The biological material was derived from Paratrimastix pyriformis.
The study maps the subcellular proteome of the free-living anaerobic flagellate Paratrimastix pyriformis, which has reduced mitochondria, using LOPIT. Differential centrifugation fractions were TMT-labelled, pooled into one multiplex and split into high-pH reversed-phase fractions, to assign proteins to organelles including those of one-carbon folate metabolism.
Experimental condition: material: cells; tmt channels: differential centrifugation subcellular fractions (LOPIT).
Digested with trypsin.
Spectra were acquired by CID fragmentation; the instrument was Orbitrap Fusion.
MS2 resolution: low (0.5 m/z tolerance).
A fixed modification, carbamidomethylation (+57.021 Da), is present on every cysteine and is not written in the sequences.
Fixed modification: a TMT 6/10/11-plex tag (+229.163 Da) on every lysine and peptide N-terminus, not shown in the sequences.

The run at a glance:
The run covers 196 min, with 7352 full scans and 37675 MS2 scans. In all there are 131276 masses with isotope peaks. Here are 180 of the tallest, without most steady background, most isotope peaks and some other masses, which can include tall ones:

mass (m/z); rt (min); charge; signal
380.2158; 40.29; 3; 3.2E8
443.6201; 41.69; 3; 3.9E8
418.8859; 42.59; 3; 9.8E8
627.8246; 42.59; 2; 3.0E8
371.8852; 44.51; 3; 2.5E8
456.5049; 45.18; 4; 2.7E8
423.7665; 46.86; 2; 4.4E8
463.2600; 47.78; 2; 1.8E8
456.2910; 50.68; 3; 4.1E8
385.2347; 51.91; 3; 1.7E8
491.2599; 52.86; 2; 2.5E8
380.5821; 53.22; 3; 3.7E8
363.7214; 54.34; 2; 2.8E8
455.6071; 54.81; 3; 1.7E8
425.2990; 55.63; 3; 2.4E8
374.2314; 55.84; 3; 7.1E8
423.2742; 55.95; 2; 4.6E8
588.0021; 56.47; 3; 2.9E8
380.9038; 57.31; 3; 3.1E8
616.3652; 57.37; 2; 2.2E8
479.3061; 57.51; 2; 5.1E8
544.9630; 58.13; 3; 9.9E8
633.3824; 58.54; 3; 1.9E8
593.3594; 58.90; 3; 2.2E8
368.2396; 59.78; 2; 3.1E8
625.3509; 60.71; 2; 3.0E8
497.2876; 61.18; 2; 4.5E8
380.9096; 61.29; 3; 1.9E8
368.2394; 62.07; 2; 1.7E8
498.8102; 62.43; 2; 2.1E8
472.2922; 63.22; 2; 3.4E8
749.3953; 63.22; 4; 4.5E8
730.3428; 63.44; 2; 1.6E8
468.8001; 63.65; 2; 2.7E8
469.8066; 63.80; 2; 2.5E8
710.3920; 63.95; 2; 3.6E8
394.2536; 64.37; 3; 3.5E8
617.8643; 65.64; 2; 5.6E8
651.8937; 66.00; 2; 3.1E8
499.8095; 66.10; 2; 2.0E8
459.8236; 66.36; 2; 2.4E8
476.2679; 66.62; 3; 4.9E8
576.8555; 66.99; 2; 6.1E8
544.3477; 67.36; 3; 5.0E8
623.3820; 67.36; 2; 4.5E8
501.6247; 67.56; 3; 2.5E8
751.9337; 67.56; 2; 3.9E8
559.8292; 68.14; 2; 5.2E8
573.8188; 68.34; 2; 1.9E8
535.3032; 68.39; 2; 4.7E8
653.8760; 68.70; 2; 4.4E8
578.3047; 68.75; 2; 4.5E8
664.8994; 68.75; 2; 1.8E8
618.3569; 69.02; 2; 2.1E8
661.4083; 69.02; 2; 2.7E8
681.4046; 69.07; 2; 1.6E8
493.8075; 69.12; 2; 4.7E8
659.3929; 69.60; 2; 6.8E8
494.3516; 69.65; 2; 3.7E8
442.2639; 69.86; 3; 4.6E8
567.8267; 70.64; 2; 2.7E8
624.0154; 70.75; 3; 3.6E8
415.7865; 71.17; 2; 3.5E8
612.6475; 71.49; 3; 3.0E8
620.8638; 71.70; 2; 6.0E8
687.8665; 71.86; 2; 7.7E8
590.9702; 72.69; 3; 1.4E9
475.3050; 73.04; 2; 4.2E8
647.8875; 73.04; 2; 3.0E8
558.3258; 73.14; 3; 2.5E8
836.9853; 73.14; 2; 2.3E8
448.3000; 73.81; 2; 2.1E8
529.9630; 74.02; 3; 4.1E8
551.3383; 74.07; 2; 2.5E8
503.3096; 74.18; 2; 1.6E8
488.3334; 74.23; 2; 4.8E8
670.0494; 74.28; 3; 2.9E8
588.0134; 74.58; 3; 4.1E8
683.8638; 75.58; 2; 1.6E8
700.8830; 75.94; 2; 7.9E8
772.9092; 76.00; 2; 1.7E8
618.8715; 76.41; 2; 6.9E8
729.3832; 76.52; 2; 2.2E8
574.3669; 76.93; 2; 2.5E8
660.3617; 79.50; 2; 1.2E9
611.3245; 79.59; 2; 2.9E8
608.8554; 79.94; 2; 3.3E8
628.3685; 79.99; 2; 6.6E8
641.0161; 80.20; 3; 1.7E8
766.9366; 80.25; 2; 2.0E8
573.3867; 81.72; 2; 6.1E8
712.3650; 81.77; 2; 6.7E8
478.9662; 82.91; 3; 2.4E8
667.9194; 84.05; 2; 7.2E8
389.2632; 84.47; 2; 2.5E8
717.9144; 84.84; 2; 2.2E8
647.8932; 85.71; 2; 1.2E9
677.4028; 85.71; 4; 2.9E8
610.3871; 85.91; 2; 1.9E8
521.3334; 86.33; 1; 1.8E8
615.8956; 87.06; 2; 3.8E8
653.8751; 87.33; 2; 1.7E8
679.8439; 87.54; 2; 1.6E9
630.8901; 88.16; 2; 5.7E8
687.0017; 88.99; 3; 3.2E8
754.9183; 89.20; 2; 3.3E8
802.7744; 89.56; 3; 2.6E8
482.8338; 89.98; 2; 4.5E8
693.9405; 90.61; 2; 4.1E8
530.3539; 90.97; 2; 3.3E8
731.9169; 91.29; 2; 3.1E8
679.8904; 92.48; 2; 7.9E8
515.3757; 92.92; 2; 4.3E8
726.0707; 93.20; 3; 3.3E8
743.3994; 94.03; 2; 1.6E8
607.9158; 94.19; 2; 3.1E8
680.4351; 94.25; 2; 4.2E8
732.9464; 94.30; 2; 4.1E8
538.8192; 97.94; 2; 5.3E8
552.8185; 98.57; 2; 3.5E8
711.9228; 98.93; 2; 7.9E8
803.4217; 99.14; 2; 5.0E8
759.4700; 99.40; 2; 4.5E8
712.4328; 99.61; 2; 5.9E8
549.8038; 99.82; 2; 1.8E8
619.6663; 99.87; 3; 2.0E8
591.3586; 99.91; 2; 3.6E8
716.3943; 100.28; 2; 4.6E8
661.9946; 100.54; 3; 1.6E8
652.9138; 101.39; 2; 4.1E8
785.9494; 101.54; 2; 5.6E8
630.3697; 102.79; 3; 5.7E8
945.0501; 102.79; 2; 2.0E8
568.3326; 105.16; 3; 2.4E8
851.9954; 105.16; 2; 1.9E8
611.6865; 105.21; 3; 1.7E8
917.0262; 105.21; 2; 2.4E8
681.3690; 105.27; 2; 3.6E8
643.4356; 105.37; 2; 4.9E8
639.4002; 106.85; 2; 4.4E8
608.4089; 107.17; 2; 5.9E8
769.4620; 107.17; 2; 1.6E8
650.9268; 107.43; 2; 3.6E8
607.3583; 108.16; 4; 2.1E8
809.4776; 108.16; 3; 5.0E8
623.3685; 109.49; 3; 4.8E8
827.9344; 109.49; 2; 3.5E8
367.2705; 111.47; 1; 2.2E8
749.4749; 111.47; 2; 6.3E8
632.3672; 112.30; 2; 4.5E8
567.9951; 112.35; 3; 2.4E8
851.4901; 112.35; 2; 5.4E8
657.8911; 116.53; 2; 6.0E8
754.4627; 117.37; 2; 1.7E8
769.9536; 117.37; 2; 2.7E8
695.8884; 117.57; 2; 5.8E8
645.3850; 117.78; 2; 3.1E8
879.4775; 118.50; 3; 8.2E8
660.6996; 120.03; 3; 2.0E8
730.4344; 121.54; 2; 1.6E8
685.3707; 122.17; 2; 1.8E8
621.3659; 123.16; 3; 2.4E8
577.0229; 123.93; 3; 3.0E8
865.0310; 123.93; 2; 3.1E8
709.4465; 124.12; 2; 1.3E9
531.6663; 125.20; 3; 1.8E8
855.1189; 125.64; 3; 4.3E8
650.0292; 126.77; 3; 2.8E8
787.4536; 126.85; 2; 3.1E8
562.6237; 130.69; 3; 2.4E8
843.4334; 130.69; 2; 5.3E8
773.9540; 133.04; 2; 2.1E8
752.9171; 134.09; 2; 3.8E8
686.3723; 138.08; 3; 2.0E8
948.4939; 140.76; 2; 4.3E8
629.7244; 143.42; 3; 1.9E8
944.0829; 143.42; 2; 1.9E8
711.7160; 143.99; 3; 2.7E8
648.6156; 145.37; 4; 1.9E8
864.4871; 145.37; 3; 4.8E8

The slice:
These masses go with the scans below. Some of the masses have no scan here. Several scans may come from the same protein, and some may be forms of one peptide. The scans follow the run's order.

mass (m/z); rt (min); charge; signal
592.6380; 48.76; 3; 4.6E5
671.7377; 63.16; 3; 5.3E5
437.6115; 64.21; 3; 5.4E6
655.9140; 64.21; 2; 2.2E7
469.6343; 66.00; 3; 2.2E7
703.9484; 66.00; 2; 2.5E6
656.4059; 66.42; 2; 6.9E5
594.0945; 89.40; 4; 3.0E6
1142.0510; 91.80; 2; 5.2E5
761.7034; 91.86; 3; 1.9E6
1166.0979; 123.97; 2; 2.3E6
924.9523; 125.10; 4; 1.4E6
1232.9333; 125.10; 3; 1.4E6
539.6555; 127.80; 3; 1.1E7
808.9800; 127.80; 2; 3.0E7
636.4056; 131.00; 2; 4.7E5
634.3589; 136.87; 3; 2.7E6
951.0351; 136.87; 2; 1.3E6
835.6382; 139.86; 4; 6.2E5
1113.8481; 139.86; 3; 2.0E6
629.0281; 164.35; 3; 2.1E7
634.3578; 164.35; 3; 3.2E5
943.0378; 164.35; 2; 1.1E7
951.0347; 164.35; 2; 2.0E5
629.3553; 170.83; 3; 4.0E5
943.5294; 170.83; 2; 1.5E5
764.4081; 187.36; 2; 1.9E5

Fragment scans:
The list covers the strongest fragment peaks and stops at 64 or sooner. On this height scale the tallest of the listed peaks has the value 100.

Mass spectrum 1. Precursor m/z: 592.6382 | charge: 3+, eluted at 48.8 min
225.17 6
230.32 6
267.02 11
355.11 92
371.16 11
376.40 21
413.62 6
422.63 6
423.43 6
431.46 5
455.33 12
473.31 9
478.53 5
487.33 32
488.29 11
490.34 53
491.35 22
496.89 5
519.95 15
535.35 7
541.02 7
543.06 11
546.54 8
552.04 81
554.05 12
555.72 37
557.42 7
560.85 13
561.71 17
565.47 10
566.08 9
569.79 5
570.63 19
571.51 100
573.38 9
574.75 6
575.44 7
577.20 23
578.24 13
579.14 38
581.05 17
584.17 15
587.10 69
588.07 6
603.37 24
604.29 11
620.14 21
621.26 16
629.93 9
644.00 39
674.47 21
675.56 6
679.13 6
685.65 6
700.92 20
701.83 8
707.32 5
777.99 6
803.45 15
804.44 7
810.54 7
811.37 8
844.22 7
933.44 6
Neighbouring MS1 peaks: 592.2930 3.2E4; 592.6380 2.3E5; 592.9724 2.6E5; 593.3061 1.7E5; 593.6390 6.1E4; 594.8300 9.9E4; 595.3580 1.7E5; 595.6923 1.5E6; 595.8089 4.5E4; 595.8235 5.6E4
Peaks accounted for: y1 = 376.40; y2 = 490.34; y3 = 603.37; y4 = 674.47; y5 = 803.45; y7^2 = 535.35; y8^2 = 579.14; b4 = 707.32; b5^2 = 422.63; b6^2 = 487.33; b7^2 = 552.04; b9^2 = 644.00; y2-NH3 = 473.31; y8-H2O^2 = 569.79; b10^2 or y10-H2O^2 = 700.92; y2+i = 491.35; y3+i = 604.29; y4+i = 675.56; y5+i = 804.44
Hits:
  QM(+15.99)N(+0.98)SHEEALNK (70%)
  Q(+0.98)M(+15.99)NSHEEALNK (30%)
Source protein: V-type proton ATPase subunit a (PAPYR_10425, A0ABQ8U8U1)

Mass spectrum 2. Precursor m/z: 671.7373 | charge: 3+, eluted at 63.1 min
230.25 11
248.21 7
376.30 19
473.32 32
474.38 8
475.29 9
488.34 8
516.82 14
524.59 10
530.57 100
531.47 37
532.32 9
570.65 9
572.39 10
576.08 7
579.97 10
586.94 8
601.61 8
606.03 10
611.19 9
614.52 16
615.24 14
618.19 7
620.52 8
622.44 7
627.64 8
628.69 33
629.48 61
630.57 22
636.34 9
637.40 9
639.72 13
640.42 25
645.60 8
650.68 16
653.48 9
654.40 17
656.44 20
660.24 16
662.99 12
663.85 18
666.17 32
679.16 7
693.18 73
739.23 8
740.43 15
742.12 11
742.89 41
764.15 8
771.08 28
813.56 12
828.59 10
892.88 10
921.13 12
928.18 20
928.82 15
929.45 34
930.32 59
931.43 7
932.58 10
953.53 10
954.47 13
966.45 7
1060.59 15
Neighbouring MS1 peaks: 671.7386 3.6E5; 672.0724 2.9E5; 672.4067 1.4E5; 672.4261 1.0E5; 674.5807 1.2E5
Peaks accounted for: y1 = 376.30; y2 = 473.32; y3 = 530.57; y4 = 629.48; y7 = 953.53; b2 = 488.34; b4 = 932.58; b5 = 1060.59; b7^2 = 628.69; b8^2 = 693.18; b9^2 = 742.89; b10^2 = 771.08; y5-NH3 = 740.43; y2+i = 474.38; y3+i = 531.47; y4+i = 630.57
Hits:
  EESKQPVQVGPK (99%)
Source protein: Dual adapter for phosphotyrosine and 3-phosphotyrosine and 3-phosphoinositide (PAPYR_9244, A0ABQ8UCJ1)

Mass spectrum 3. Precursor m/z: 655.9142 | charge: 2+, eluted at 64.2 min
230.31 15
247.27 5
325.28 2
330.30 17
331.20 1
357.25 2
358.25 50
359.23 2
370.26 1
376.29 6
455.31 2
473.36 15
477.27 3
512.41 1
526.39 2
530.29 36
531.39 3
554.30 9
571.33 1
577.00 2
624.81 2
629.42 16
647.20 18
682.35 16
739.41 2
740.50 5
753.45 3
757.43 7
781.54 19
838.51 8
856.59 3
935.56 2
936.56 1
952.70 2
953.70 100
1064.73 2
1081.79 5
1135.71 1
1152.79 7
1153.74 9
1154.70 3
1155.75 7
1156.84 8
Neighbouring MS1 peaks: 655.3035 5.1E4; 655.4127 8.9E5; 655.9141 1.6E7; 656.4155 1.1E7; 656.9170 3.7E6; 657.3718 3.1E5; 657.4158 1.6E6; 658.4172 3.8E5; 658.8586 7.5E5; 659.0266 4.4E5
Against scan 2, this peptide measures about 702.38 Da lighter. Recurring here: that scan's y1, y2, y3, y4 and y7. Moved by the same mass: that scan's b5 to 358.25 (b1 here).
Peaks accounted for: y1 = 376.29; y2 = 473.36; y3 = 530.29; y4 = 629.42; y5 = 757.43; y6 = 856.59; y7 = 953.70; y7^2 = 477.27; b1 = 358.25; b3 = 554.30; b4 = 682.35; b5 = 781.54; b6 = 838.51; y5-H2O = 739.41; y5-NH3 = 740.50; a1 = 330.30; a3 = 526.39; a5 = 753.45; p-H2O^2 = 647.20; y3+i = 531.39
Hits:
  QPVQVGPK (99%)
Source protein: Dual adapter for phosphotyrosine and 3-phosphotyrosine and 3-phosphoinositide (PAPYR_9244, A0ABQ8UCJ1)

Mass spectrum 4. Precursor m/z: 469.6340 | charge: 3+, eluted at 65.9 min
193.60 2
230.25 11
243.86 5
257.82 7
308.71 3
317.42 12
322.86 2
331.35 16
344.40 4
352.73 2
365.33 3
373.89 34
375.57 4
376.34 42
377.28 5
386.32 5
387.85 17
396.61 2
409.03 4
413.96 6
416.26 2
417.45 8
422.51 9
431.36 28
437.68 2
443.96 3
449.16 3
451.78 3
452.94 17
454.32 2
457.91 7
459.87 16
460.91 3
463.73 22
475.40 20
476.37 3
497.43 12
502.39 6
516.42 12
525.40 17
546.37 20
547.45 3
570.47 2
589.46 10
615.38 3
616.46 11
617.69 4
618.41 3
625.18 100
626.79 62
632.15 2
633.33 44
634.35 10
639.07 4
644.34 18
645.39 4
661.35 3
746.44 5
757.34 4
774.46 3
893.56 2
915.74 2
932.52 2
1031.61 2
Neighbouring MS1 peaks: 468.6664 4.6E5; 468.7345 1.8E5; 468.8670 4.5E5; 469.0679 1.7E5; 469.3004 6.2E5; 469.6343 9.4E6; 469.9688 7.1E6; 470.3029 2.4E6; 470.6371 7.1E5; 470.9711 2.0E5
Peaks accounted for: y1 = 376.34; y2 = 475.40; y3 = 546.37; y4^2 = 317.42; y5 = 746.44; y5^2 = 373.89; y6 = 893.56; b1 = 386.32; b2^2 = 257.82; b3 = 661.35; b3^2 = 331.35; b4 = 774.46; b4^2 = 387.85; b5^2 = 431.36; b6 = 932.52; b7 = 1031.61; b7^2 = 516.42; y4-NH3 = 616.46; b2-NH3 = 497.43; b3-NH3 = 644.34; b5-H2O^2 = 422.51; y4 or a3 = 633.33; p-H2O^3 = 463.73; y1+i = 377.28; y2+i = 476.37; y3+i = 547.45; b3-NH3+i = 645.39
Hits:
  RQFISAVK (99%)
Source protein: V-type proton ATPase subunit a (PAPYR_10425, A0ABQ8U8U1)

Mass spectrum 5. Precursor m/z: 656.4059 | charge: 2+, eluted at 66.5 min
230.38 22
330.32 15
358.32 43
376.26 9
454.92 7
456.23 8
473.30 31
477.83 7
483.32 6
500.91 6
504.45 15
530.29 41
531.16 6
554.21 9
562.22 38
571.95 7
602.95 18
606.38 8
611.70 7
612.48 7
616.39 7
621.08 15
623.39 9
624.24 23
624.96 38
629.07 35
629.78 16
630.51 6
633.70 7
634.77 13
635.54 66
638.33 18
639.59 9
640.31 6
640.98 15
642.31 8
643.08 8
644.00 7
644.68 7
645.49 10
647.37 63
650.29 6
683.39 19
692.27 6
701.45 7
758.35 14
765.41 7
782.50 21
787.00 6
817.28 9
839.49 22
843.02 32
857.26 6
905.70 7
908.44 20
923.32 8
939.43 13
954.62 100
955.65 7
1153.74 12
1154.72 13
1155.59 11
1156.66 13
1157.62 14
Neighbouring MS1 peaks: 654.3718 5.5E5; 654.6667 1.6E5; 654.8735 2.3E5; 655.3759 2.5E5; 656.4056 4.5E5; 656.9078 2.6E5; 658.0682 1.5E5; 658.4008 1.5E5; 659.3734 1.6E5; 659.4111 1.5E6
Compared with scan 3, this peptide measures about 0.98 Da heavier. Shared peaks include scan 3's b1, b3, y1, y2 and y3.
Peaks accounted for: y1 = 376.26; y2 = 473.30; y3 = 530.29; y5 = 758.35; y7 = 954.62; y7^2 = 477.83; b1 = 358.32; b3 = 554.21; b4 = 683.39; b5 = 782.50; b6 = 839.49; y2-NH3 = 456.23; b5-NH3 = 765.41; a1 = 330.32; p-H2O^2 = 647.37; y3+i = 531.16; y7+i = 955.65
Hits:
  QPVQ(+0.98)VGPK (99%)
Source protein: Dual adapter for phosphotyrosine and 3-phosphotyrosine and 3-phosphoinositide (PAPYR_9244, A0ABQ8UCJ1)

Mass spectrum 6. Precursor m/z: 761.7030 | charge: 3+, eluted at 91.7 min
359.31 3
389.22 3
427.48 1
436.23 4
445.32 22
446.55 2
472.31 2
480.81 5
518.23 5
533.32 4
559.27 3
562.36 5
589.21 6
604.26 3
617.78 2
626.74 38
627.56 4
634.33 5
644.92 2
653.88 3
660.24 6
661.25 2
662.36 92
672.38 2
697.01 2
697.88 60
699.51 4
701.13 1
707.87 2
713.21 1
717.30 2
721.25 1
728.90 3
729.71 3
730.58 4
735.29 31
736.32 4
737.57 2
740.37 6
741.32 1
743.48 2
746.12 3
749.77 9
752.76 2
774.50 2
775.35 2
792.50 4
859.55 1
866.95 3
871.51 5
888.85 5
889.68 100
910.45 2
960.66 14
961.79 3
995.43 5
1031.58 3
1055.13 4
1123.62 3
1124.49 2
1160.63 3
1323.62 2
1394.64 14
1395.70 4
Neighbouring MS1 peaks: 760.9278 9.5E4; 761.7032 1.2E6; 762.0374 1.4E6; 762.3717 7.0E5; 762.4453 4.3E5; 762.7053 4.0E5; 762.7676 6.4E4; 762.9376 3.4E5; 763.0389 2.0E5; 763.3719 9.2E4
Peaks accounted for: y3 = 359.31; y5 = 533.32; y6 = 634.33; y8 = 792.50; y9 = 889.68; y10 = 960.66; y10^2 = 480.81; y11 = 1031.58; y12 = 1160.63; b4 = 604.26; b7 = 995.43; b8 = 1123.62; b9^2 = 626.74; b10 = 1323.62; b10^2 = 662.36; b11 = 1394.64; b11^2 = 697.88; b19^2 = 1055.13; y9-H2O = 871.51; b15-H2O^2 = 866.95; a3 or y9^2 = 445.32; y7 or b5 = 735.29; y10+i = 961.79; b8+i = 1124.49; b11+i = 1395.70
Hits:
  GGEMMPYQQ(+0.98)AAPGTTSSALR (85%)
  GGEMMPYQ(+0.98)QAAPGTTSSALR (10%)
Source protein: V-type proton ATPase subunit a (PAPYR_10425, A0ABQ8U8U1)

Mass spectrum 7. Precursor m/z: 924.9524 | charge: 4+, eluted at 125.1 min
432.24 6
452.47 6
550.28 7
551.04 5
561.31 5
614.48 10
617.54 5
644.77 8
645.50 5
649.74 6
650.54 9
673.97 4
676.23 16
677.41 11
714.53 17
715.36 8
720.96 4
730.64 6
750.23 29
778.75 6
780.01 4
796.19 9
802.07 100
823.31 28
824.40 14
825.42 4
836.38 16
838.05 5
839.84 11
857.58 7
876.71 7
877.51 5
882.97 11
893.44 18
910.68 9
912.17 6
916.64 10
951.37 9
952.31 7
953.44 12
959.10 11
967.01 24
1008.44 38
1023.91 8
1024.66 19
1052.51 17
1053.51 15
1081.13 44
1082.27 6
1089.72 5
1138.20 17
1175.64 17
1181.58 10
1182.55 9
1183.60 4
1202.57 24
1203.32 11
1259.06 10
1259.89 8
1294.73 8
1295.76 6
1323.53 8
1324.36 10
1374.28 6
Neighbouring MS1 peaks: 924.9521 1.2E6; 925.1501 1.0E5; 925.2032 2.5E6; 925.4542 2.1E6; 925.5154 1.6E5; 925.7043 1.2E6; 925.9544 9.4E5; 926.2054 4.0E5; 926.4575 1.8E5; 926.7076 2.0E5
Peaks accounted for: y3 = 432.24; y4 = 561.31; y5 = 676.23; y6 = 823.31; y7 = 951.37; y8 = 1052.51; y9 = 1181.58; y10 = 1294.73; b4^2 = 452.47; b6^2 = 550.28; b7^2 = 614.48; b9^2 = 714.53; b10^2 = 750.23; b15^2 = 1023.91; b18^2 = 1202.57; b19^2 = 1259.06; b20^2 = 1323.53; y6+i = 824.40; y7+i = 952.31; y9+i = 1182.55; y10+i = 1295.76
Hits:
  KANMPVQAEAGDNFDLNELETQFDEQER (99%)
Source protein: V-type proton ATPase subunit a (PAPYR_10425, A0ABQ8U8U1)

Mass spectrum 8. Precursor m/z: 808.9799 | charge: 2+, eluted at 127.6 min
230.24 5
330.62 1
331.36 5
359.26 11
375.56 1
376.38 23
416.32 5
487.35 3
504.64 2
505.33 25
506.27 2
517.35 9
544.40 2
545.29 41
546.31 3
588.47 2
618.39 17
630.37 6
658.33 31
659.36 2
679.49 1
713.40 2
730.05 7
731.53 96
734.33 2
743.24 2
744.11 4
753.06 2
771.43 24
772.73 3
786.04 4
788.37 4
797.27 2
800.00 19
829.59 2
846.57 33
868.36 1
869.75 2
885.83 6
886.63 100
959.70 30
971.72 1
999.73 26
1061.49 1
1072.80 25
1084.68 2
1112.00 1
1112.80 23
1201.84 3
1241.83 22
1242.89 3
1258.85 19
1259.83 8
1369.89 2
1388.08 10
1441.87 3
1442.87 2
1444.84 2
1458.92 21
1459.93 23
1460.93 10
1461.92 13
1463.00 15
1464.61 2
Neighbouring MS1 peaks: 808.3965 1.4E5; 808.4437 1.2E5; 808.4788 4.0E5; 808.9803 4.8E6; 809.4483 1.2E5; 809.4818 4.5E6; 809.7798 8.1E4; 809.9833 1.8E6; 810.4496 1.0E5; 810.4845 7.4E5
Peaks accounted for: y1 = 376.38; y2 = 505.33; y3 = 618.39; y4 = 731.53; y5 = 846.57; y6 = 959.70; y7 = 1072.80; y8 = 1201.84; y9 = 1258.85; b1 = 359.26; b2 = 416.32; b3 = 545.29; b4 = 658.33; b5 = 771.43; b6 = 886.63; b7 = 999.73; b8 = 1112.80; b9 = 1241.83; y2-H2O = 487.35; a1 = 331.36; a3 = 517.35; a4 = 630.37; p-H2O^2 = 800.00; y2+i = 506.27; b3+i = 546.31; b4+i = 659.36; b9+i = 1242.89; y9+i = 1259.83
Hits:
  EGEIIDLIEK (99%)
Source protein: Dual adapter for phosphotyrosine and 3-phosphotyrosine and 3-phosphoinositide (PAPYR_9244, A0ABQ8UCJ1)

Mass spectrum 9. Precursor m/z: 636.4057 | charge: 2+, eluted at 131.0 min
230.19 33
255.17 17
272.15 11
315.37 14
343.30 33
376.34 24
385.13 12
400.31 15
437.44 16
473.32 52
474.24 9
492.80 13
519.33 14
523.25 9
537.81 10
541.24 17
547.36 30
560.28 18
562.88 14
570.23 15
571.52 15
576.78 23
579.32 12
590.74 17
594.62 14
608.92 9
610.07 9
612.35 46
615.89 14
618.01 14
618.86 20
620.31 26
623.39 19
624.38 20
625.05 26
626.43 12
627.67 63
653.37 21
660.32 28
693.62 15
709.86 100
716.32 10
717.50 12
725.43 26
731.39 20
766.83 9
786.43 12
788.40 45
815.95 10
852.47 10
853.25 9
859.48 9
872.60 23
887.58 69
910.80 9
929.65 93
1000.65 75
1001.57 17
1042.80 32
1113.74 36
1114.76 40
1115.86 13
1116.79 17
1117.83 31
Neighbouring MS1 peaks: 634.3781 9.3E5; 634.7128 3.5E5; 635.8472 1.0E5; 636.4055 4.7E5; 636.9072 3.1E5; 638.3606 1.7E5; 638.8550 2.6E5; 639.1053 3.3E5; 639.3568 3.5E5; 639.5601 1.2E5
Peaks accounted for: y2 = 272.15; y3 = 385.13; y5 = 541.24; y6 = 612.35; y7 = 725.43; y8 = 872.60; y9 = 929.65; b1 = 343.30; b2 = 400.31; b3 = 547.36; b4 = 660.32; b5 = 731.39; b6 = 788.40; b7 = 887.58; b8 = 1000.65; y2-NH3 = 255.17; a1 = 315.37; a3 = 519.33; p-H2O^2 = 627.67; b8+i = 1001.57
Hits:
  LGFIAGVIPR (99%)
Source protein: V-type proton ATPase subunit a (PAPYR_10425, A0ABQ8U8U1)

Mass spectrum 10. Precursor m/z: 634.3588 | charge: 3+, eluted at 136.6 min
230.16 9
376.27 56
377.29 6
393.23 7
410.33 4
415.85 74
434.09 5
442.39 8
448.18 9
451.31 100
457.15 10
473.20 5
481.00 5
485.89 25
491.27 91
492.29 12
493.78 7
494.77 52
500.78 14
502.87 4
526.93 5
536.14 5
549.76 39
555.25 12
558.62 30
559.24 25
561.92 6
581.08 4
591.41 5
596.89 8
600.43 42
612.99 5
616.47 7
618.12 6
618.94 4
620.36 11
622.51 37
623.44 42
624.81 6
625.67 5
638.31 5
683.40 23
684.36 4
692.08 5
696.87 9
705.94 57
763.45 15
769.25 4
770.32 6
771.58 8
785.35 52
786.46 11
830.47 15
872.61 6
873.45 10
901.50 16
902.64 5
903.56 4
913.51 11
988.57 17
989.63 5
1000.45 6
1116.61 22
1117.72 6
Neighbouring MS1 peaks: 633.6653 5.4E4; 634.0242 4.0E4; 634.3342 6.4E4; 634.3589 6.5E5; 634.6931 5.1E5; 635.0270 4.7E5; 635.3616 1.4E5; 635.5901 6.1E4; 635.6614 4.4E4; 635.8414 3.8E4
Peaks accounted for: y1 = 376.27; y2 = 491.27; y3 = 638.31; y4 = 785.35; y4^2 = 393.23; y5 = 913.51; y5^2 = 457.15; y6 = 1000.45; y6^2 = 500.78; b3 = 555.25; b4 = 683.40; b5 = 830.47; b5^2 = 415.85; b6 = 901.50; b6^2 = 451.31; b7 = 988.57; b7^2 = 494.77; b8 = 1116.61; b8^2 = 558.62; b10^2 = 705.94; b11^2 = 763.45; y2-H2O = 473.20; y3-H2O = 620.36; b7-H2O^2 = 485.89; b8-H2O^2 = 549.76; b9-H2O^2 = 623.44; b10-H2O^2 = 696.87; b2 or b6-H2O^2 = 442.39; y1+i = 377.29; y2+i = 492.29; b4+i = 684.36; y4+i = 786.46; b6+i = 902.64; b7+i = 989.63; b8+i = 1117.72
Hits:
  LVLQM(+15.99)ASQFFDK (99%)
Source protein: V-type proton ATPase subunit a (PAPYR_10425, A0ABQ8U8U1)

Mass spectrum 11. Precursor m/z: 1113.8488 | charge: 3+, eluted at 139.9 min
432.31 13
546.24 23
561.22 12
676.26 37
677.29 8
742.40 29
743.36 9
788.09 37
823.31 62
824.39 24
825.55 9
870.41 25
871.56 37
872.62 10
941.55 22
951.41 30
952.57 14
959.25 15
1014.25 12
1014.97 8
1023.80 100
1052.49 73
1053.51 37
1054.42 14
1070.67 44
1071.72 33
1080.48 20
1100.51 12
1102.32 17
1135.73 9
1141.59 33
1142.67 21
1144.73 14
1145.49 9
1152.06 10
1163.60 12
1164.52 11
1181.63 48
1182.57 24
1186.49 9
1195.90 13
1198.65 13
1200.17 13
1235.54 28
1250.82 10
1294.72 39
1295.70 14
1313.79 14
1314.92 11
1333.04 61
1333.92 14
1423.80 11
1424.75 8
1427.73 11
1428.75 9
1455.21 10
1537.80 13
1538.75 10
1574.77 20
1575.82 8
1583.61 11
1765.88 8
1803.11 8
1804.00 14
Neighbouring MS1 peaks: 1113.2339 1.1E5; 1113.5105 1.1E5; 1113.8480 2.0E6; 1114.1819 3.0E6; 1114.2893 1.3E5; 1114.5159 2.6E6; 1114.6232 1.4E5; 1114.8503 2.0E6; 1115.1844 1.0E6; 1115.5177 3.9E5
Relative to scan 7, the neutral mass is about 357.26 Da lighter. The peaks in common include scan 7's y3, y4, y5, y6, y7, y8 and y10. Moved by the same mass, divided by the ion's charge: scan 7's b18^2 to 1023.80 (b17^2 here), b19^2 to 1080.48 (b18^2 here), b20^2 to 1144.73 (b19^2 here).
Peaks accounted for: y3 = 432.31; y4 = 561.22; y5 = 676.26; y6 = 823.31; y7 = 951.41; y8 = 1052.49; y10 = 1294.72; y12 = 1537.80; y14 = 1765.88; y16^2 = 1014.25; y20^2 = 1200.17; y21^2 = 1235.54; b3 = 546.24; b5 = 742.40; b6 = 870.41; b7 = 941.55; b8 = 1070.67; b9 = 1141.59; b10 = 1198.65; b12 = 1427.73; b13 = 1574.77; b13^2 = 788.09; b16^2 = 959.25; b17^2 = 1023.80; b18^2 = 1080.48; b19^2 = 1144.73; b22^2 = 1333.04; b26^2 = 1583.61; y19^2 or b19-H2O^2 = 1135.73; y9 or b10-NH3 = 1181.63; y5+i = 677.29; b5+i = 743.36; y6+i = 824.39; y7+i = 952.57; y8+i = 1053.51; b9+i = 1142.67; y10+i = 1295.70; b12+i = 1428.75; y12+i = 1538.75; b13+i = 1575.82
Hits:
  ANMPVQAEAGDNFDLNELETQFDEQER (99%)
Source protein: V-type proton ATPase subunit a (PAPYR_10425, A0ABQ8U8U1)

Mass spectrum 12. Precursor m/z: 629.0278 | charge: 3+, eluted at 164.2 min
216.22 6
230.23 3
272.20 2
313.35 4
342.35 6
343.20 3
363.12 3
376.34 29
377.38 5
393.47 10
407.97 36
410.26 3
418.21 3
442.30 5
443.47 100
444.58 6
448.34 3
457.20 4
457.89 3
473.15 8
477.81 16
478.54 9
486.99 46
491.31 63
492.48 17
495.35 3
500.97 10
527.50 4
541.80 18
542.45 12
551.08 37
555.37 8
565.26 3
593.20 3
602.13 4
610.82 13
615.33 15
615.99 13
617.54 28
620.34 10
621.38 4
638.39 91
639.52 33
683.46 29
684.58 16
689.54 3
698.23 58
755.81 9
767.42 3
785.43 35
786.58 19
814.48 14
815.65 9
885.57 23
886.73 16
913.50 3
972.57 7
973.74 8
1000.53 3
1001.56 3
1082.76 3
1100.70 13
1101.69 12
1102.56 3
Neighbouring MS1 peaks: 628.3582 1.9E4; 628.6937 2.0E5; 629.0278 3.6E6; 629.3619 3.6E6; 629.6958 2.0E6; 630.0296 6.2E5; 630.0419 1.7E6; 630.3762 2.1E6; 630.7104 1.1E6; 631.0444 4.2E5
Against scan 10, the neutral mass is about 15.99 Da lighter. Shared peaks include that scan's y1, y2, y3, y4, y4^2, y5, y6 and y6^2. Shifted by that mass, divided by the ion's charge: scan 10's b5 to 814.48, b5^2 to 407.97, b6 to 885.57, b6^2 to 443.47, b7 to 972.57.
Peaks accounted for: y1 = 376.34; y2 = 491.31; y3 = 638.39; y4 = 785.43; y4^2 = 393.47; y5 = 913.50; y6 = 1000.53; y6^2 = 500.97; b2 = 442.30; b3 = 555.37; b4 = 683.46; b5 = 814.48; b5^2 = 407.97; b6 = 885.57; b6^2 = 443.47; b7 = 972.57; b7^2 = 486.99; b8 = 1100.70; b8^2 = 551.08; b10^2 = 698.23; b11^2 = 755.81; y3-H2O = 620.34; y4-H2O = 767.42; b7-H2O^2 = 477.81; b8-H2O^2 = 541.80; b9-H2O^2 = 615.33; y1+i = 377.38; y2+i = 492.48; y3+i = 639.52; b4+i = 684.58; y4+i = 786.58; b5+i = 815.65; b6+i = 886.73
Hits:
  LVLQMASQFFDK (99%)
Source protein: V-type proton ATPase subunit a (PAPYR_10425, A0ABQ8U8U1)

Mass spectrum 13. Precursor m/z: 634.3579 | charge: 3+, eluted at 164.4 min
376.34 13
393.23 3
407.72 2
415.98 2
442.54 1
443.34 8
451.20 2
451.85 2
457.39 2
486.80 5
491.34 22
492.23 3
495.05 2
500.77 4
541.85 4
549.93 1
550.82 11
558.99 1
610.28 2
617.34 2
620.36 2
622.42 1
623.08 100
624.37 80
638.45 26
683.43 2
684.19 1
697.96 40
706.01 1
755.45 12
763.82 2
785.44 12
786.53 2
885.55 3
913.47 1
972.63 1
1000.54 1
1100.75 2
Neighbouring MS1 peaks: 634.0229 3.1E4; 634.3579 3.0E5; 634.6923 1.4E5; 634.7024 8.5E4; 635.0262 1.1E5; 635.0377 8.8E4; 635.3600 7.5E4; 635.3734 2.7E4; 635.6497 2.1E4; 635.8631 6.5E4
The same precursor as scan 10, but 28 min later. The peaks in common include scan 10's y1, y2, y3, y4, y4^2, y5^2, y6 and y6^2.
Peaks accounted for: y1 = 376.34; y2 = 491.34; y3 = 638.45; y4 = 785.44; y4^2 = 393.23; y5^2 = 457.39; y6 = 1000.54; y6^2 = 500.77; b5^2 = 415.98; b7^2 = 495.05; y2+i = 492.23; y4+i = 786.53
Hits:
  LVLQM(+15.99)ASQFFDK (99%)
Source protein: V-type proton ATPase subunit a (PAPYR_10425, A0ABQ8U8U1)

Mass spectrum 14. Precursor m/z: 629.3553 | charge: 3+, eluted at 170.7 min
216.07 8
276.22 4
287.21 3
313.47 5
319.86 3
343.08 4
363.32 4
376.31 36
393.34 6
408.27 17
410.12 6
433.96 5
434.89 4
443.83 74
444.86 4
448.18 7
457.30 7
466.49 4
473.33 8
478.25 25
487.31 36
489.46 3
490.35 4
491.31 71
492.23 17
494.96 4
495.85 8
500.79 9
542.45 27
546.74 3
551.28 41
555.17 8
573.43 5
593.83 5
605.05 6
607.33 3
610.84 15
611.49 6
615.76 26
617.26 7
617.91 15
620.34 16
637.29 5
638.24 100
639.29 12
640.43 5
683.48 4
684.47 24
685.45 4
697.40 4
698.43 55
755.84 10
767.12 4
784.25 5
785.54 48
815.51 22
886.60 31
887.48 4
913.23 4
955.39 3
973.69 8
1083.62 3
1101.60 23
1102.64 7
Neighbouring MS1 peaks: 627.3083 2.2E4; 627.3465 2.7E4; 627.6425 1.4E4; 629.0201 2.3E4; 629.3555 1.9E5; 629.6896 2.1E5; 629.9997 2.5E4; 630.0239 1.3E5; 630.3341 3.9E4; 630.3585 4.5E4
Compared with scan 12, the neutral mass is about 0.98 Da heavier. Shared peaks include that scan's b10^2, b11^2, y1, y2, y3, y4, y4^2 and y6^2.
Peaks accounted for: y1 = 376.31; y2 = 491.31; y3 = 638.24; y4 = 785.54; y4^2 = 393.34; y5^2 = 457.30; y6^2 = 500.79; b4 = 684.47; b5 = 815.51; b5^2 = 408.27; b6 = 886.60; b6^2 = 443.83; b7 = 973.69; b7^2 = 487.31; b8 = 1101.60; b8^2 = 551.28; b10^2 = 698.43; b11^2 = 755.84; y2-H2O = 473.33; y3-H2O = 620.34; b7-H2O^2 = 478.25; b8-H2O = 1083.62; b8-H2O^2 = 542.45; b9-H2O^2 = 615.76; y2+i = 492.23; y3+i = 639.29; b4+i = 685.45; b6+i = 887.48; b8+i = 1102.64
Hits:
  LVLQ(+0.98)MASQFFDK (98%)
Source protein: V-type proton ATPase subunit a (PAPYR_10425, A0ABQ8U8U1)

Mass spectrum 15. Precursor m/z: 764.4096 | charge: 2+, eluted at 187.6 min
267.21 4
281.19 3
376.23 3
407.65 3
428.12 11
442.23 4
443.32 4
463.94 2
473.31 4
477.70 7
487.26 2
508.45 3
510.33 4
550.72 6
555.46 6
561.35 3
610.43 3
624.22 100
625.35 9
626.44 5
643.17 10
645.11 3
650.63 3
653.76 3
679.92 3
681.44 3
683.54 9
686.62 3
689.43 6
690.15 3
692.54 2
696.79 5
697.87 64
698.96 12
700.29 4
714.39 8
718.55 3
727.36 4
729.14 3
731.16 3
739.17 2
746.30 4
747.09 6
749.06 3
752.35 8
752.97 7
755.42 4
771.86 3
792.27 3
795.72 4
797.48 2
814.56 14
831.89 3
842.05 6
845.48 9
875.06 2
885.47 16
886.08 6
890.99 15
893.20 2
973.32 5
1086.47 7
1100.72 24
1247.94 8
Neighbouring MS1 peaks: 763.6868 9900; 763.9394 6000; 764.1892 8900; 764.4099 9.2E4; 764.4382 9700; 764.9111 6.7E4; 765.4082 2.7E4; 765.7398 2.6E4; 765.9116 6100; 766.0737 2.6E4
Against scan 12, the neutral mass is about 357.26 Da lighter. Recurring here: that scan's b2, b3, b4, b5, b6 and b8. Moved by the same mass: that scan's y3 to 281.19 (y2 here), y4 to 428.12 (y3 here), y6 to 643.17 (y5 here).
Peaks accounted for: y2 = 281.19; y3 = 428.12; y5 = 643.17; y6 = 714.39; y7 = 845.48; y8 = 973.32; y9 = 1086.47; b2 = 442.23; b3 = 555.46; b4 = 683.54; b5 = 814.56; b6 = 885.47; b8 = 1100.72; b9 = 1247.94; b5-NH3 = 797.48
Hits:
  LVLQMASQFFD (99%)
Source protein: V-type proton ATPase subunit a (PAPYR_10425, A0ABQ8U8U1)

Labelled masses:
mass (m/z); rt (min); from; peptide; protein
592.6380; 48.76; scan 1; QM(+15.99)N(+0.98)SHEEALNK (site uncertain); V-type proton ATPase subunit a (A0ABQ8U8U1)
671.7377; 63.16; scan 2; EESKQPVQVGPK; Dual adapter for phosphotyrosine and 3-phosphotyrosine and 3-phosphoinositide (A0ABQ8UCJ1)
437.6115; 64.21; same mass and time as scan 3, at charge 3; QPVQVGPK; Dual adapter for phosphotyrosine and 3-phosphotyrosine and 3-phosphoinositide (A0ABQ8UCJ1)
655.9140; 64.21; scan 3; QPVQVGPK; Dual adapter for phosphotyrosine and 3-phosphotyrosine and 3-phosphoinositide (A0ABQ8UCJ1)
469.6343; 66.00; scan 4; RQFISAVK; V-type proton ATPase subunit a (A0ABQ8U8U1)
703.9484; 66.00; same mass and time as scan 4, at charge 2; RQFISAVK; V-type proton ATPase subunit a (A0ABQ8U8U1)
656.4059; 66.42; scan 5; QPVQ(+0.98)VGPK; Dual adapter for phosphotyrosine and 3-phosphotyrosine and 3-phosphoinositide (A0ABQ8UCJ1)
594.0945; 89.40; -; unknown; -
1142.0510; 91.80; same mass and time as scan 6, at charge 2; GGEMMPYQQ(+0.98)AAPGTTSSALR (site uncertain); V-type proton ATPase subunit a (A0ABQ8U8U1)
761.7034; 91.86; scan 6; GGEMMPYQQ(+0.98)AAPGTTSSALR (site uncertain); V-type proton ATPase subunit a (A0ABQ8U8U1)
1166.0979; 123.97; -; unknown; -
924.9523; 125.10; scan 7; KANMPVQAEAGDNFDLNELETQFDEQER; V-type proton ATPase subunit a (A0ABQ8U8U1)
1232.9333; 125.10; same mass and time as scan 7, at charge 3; KANMPVQAEAGDNFDLNELETQFDEQER; V-type proton ATPase subunit a (A0ABQ8U8U1)
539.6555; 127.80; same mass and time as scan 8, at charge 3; EGEIIDLIEK; Dual adapter for phosphotyrosine and 3-phosphotyrosine and 3-phosphoinositide (A0ABQ8UCJ1)
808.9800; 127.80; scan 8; EGEIIDLIEK; Dual adapter for phosphotyrosine and 3-phosphotyrosine and 3-phosphoinositide (A0ABQ8UCJ1)
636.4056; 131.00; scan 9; LGFIAGVIPR; V-type proton ATPase subunit a (A0ABQ8U8U1)
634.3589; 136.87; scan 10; LVLQM(+15.99)ASQFFDK; V-type proton ATPase subunit a (A0ABQ8U8U1)
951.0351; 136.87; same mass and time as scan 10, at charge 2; LVLQM(+15.99)ASQFFDK; V-type proton ATPase subunit a (A0ABQ8U8U1)
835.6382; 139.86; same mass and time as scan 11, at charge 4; ANMPVQAEAGDNFDLNELETQFDEQER; V-type proton ATPase subunit a (A0ABQ8U8U1)
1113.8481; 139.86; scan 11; ANMPVQAEAGDNFDLNELETQFDEQER; V-type proton ATPase subunit a (A0ABQ8U8U1)
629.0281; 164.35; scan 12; LVLQMASQFFDK; V-type proton ATPase subunit a (A0ABQ8U8U1)
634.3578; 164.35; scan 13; LVLQM(+15.99)ASQFFDK; V-type proton ATPase subunit a (A0ABQ8U8U1)
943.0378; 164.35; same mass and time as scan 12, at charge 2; LVLQMASQFFDK; V-type proton ATPase subunit a (A0ABQ8U8U1)
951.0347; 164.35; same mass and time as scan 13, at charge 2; LVLQM(+15.99)ASQFFDK; V-type proton ATPase subunit a (A0ABQ8U8U1)
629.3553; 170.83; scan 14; LVLQ(+0.98)MASQFFDK; V-type proton ATPase subunit a (A0ABQ8U8U1)
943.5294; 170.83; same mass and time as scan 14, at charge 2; LVLQ(+0.98)MASQFFDK; V-type proton ATPase subunit a (A0ABQ8U8U1)
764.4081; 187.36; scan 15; LVLQMASQFFD; V-type proton ATPase subunit a (A0ABQ8U8U1)

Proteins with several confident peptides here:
- Scans 1, 4, 6, 7, 9, 10, 11, 12, 13, 14 and 15: 8 peptides of V-type proton ATPase subunit a (PAPYR_10425, A0ABQ8U8U1). These scans cover residues 57-64, 82-109, 113-123, 133-144 and 164-193 of its 804 residues.
- Scans 2, 3, 5 and 8: 3 peptides of Dual adapter for phosphotyrosine and 3-phosphotyrosine and 3-phosphoinositide (PAPYR_9244, A0ABQ8UCJ1). These scans cover residues 164-173 and 211-222 of its 319 residues.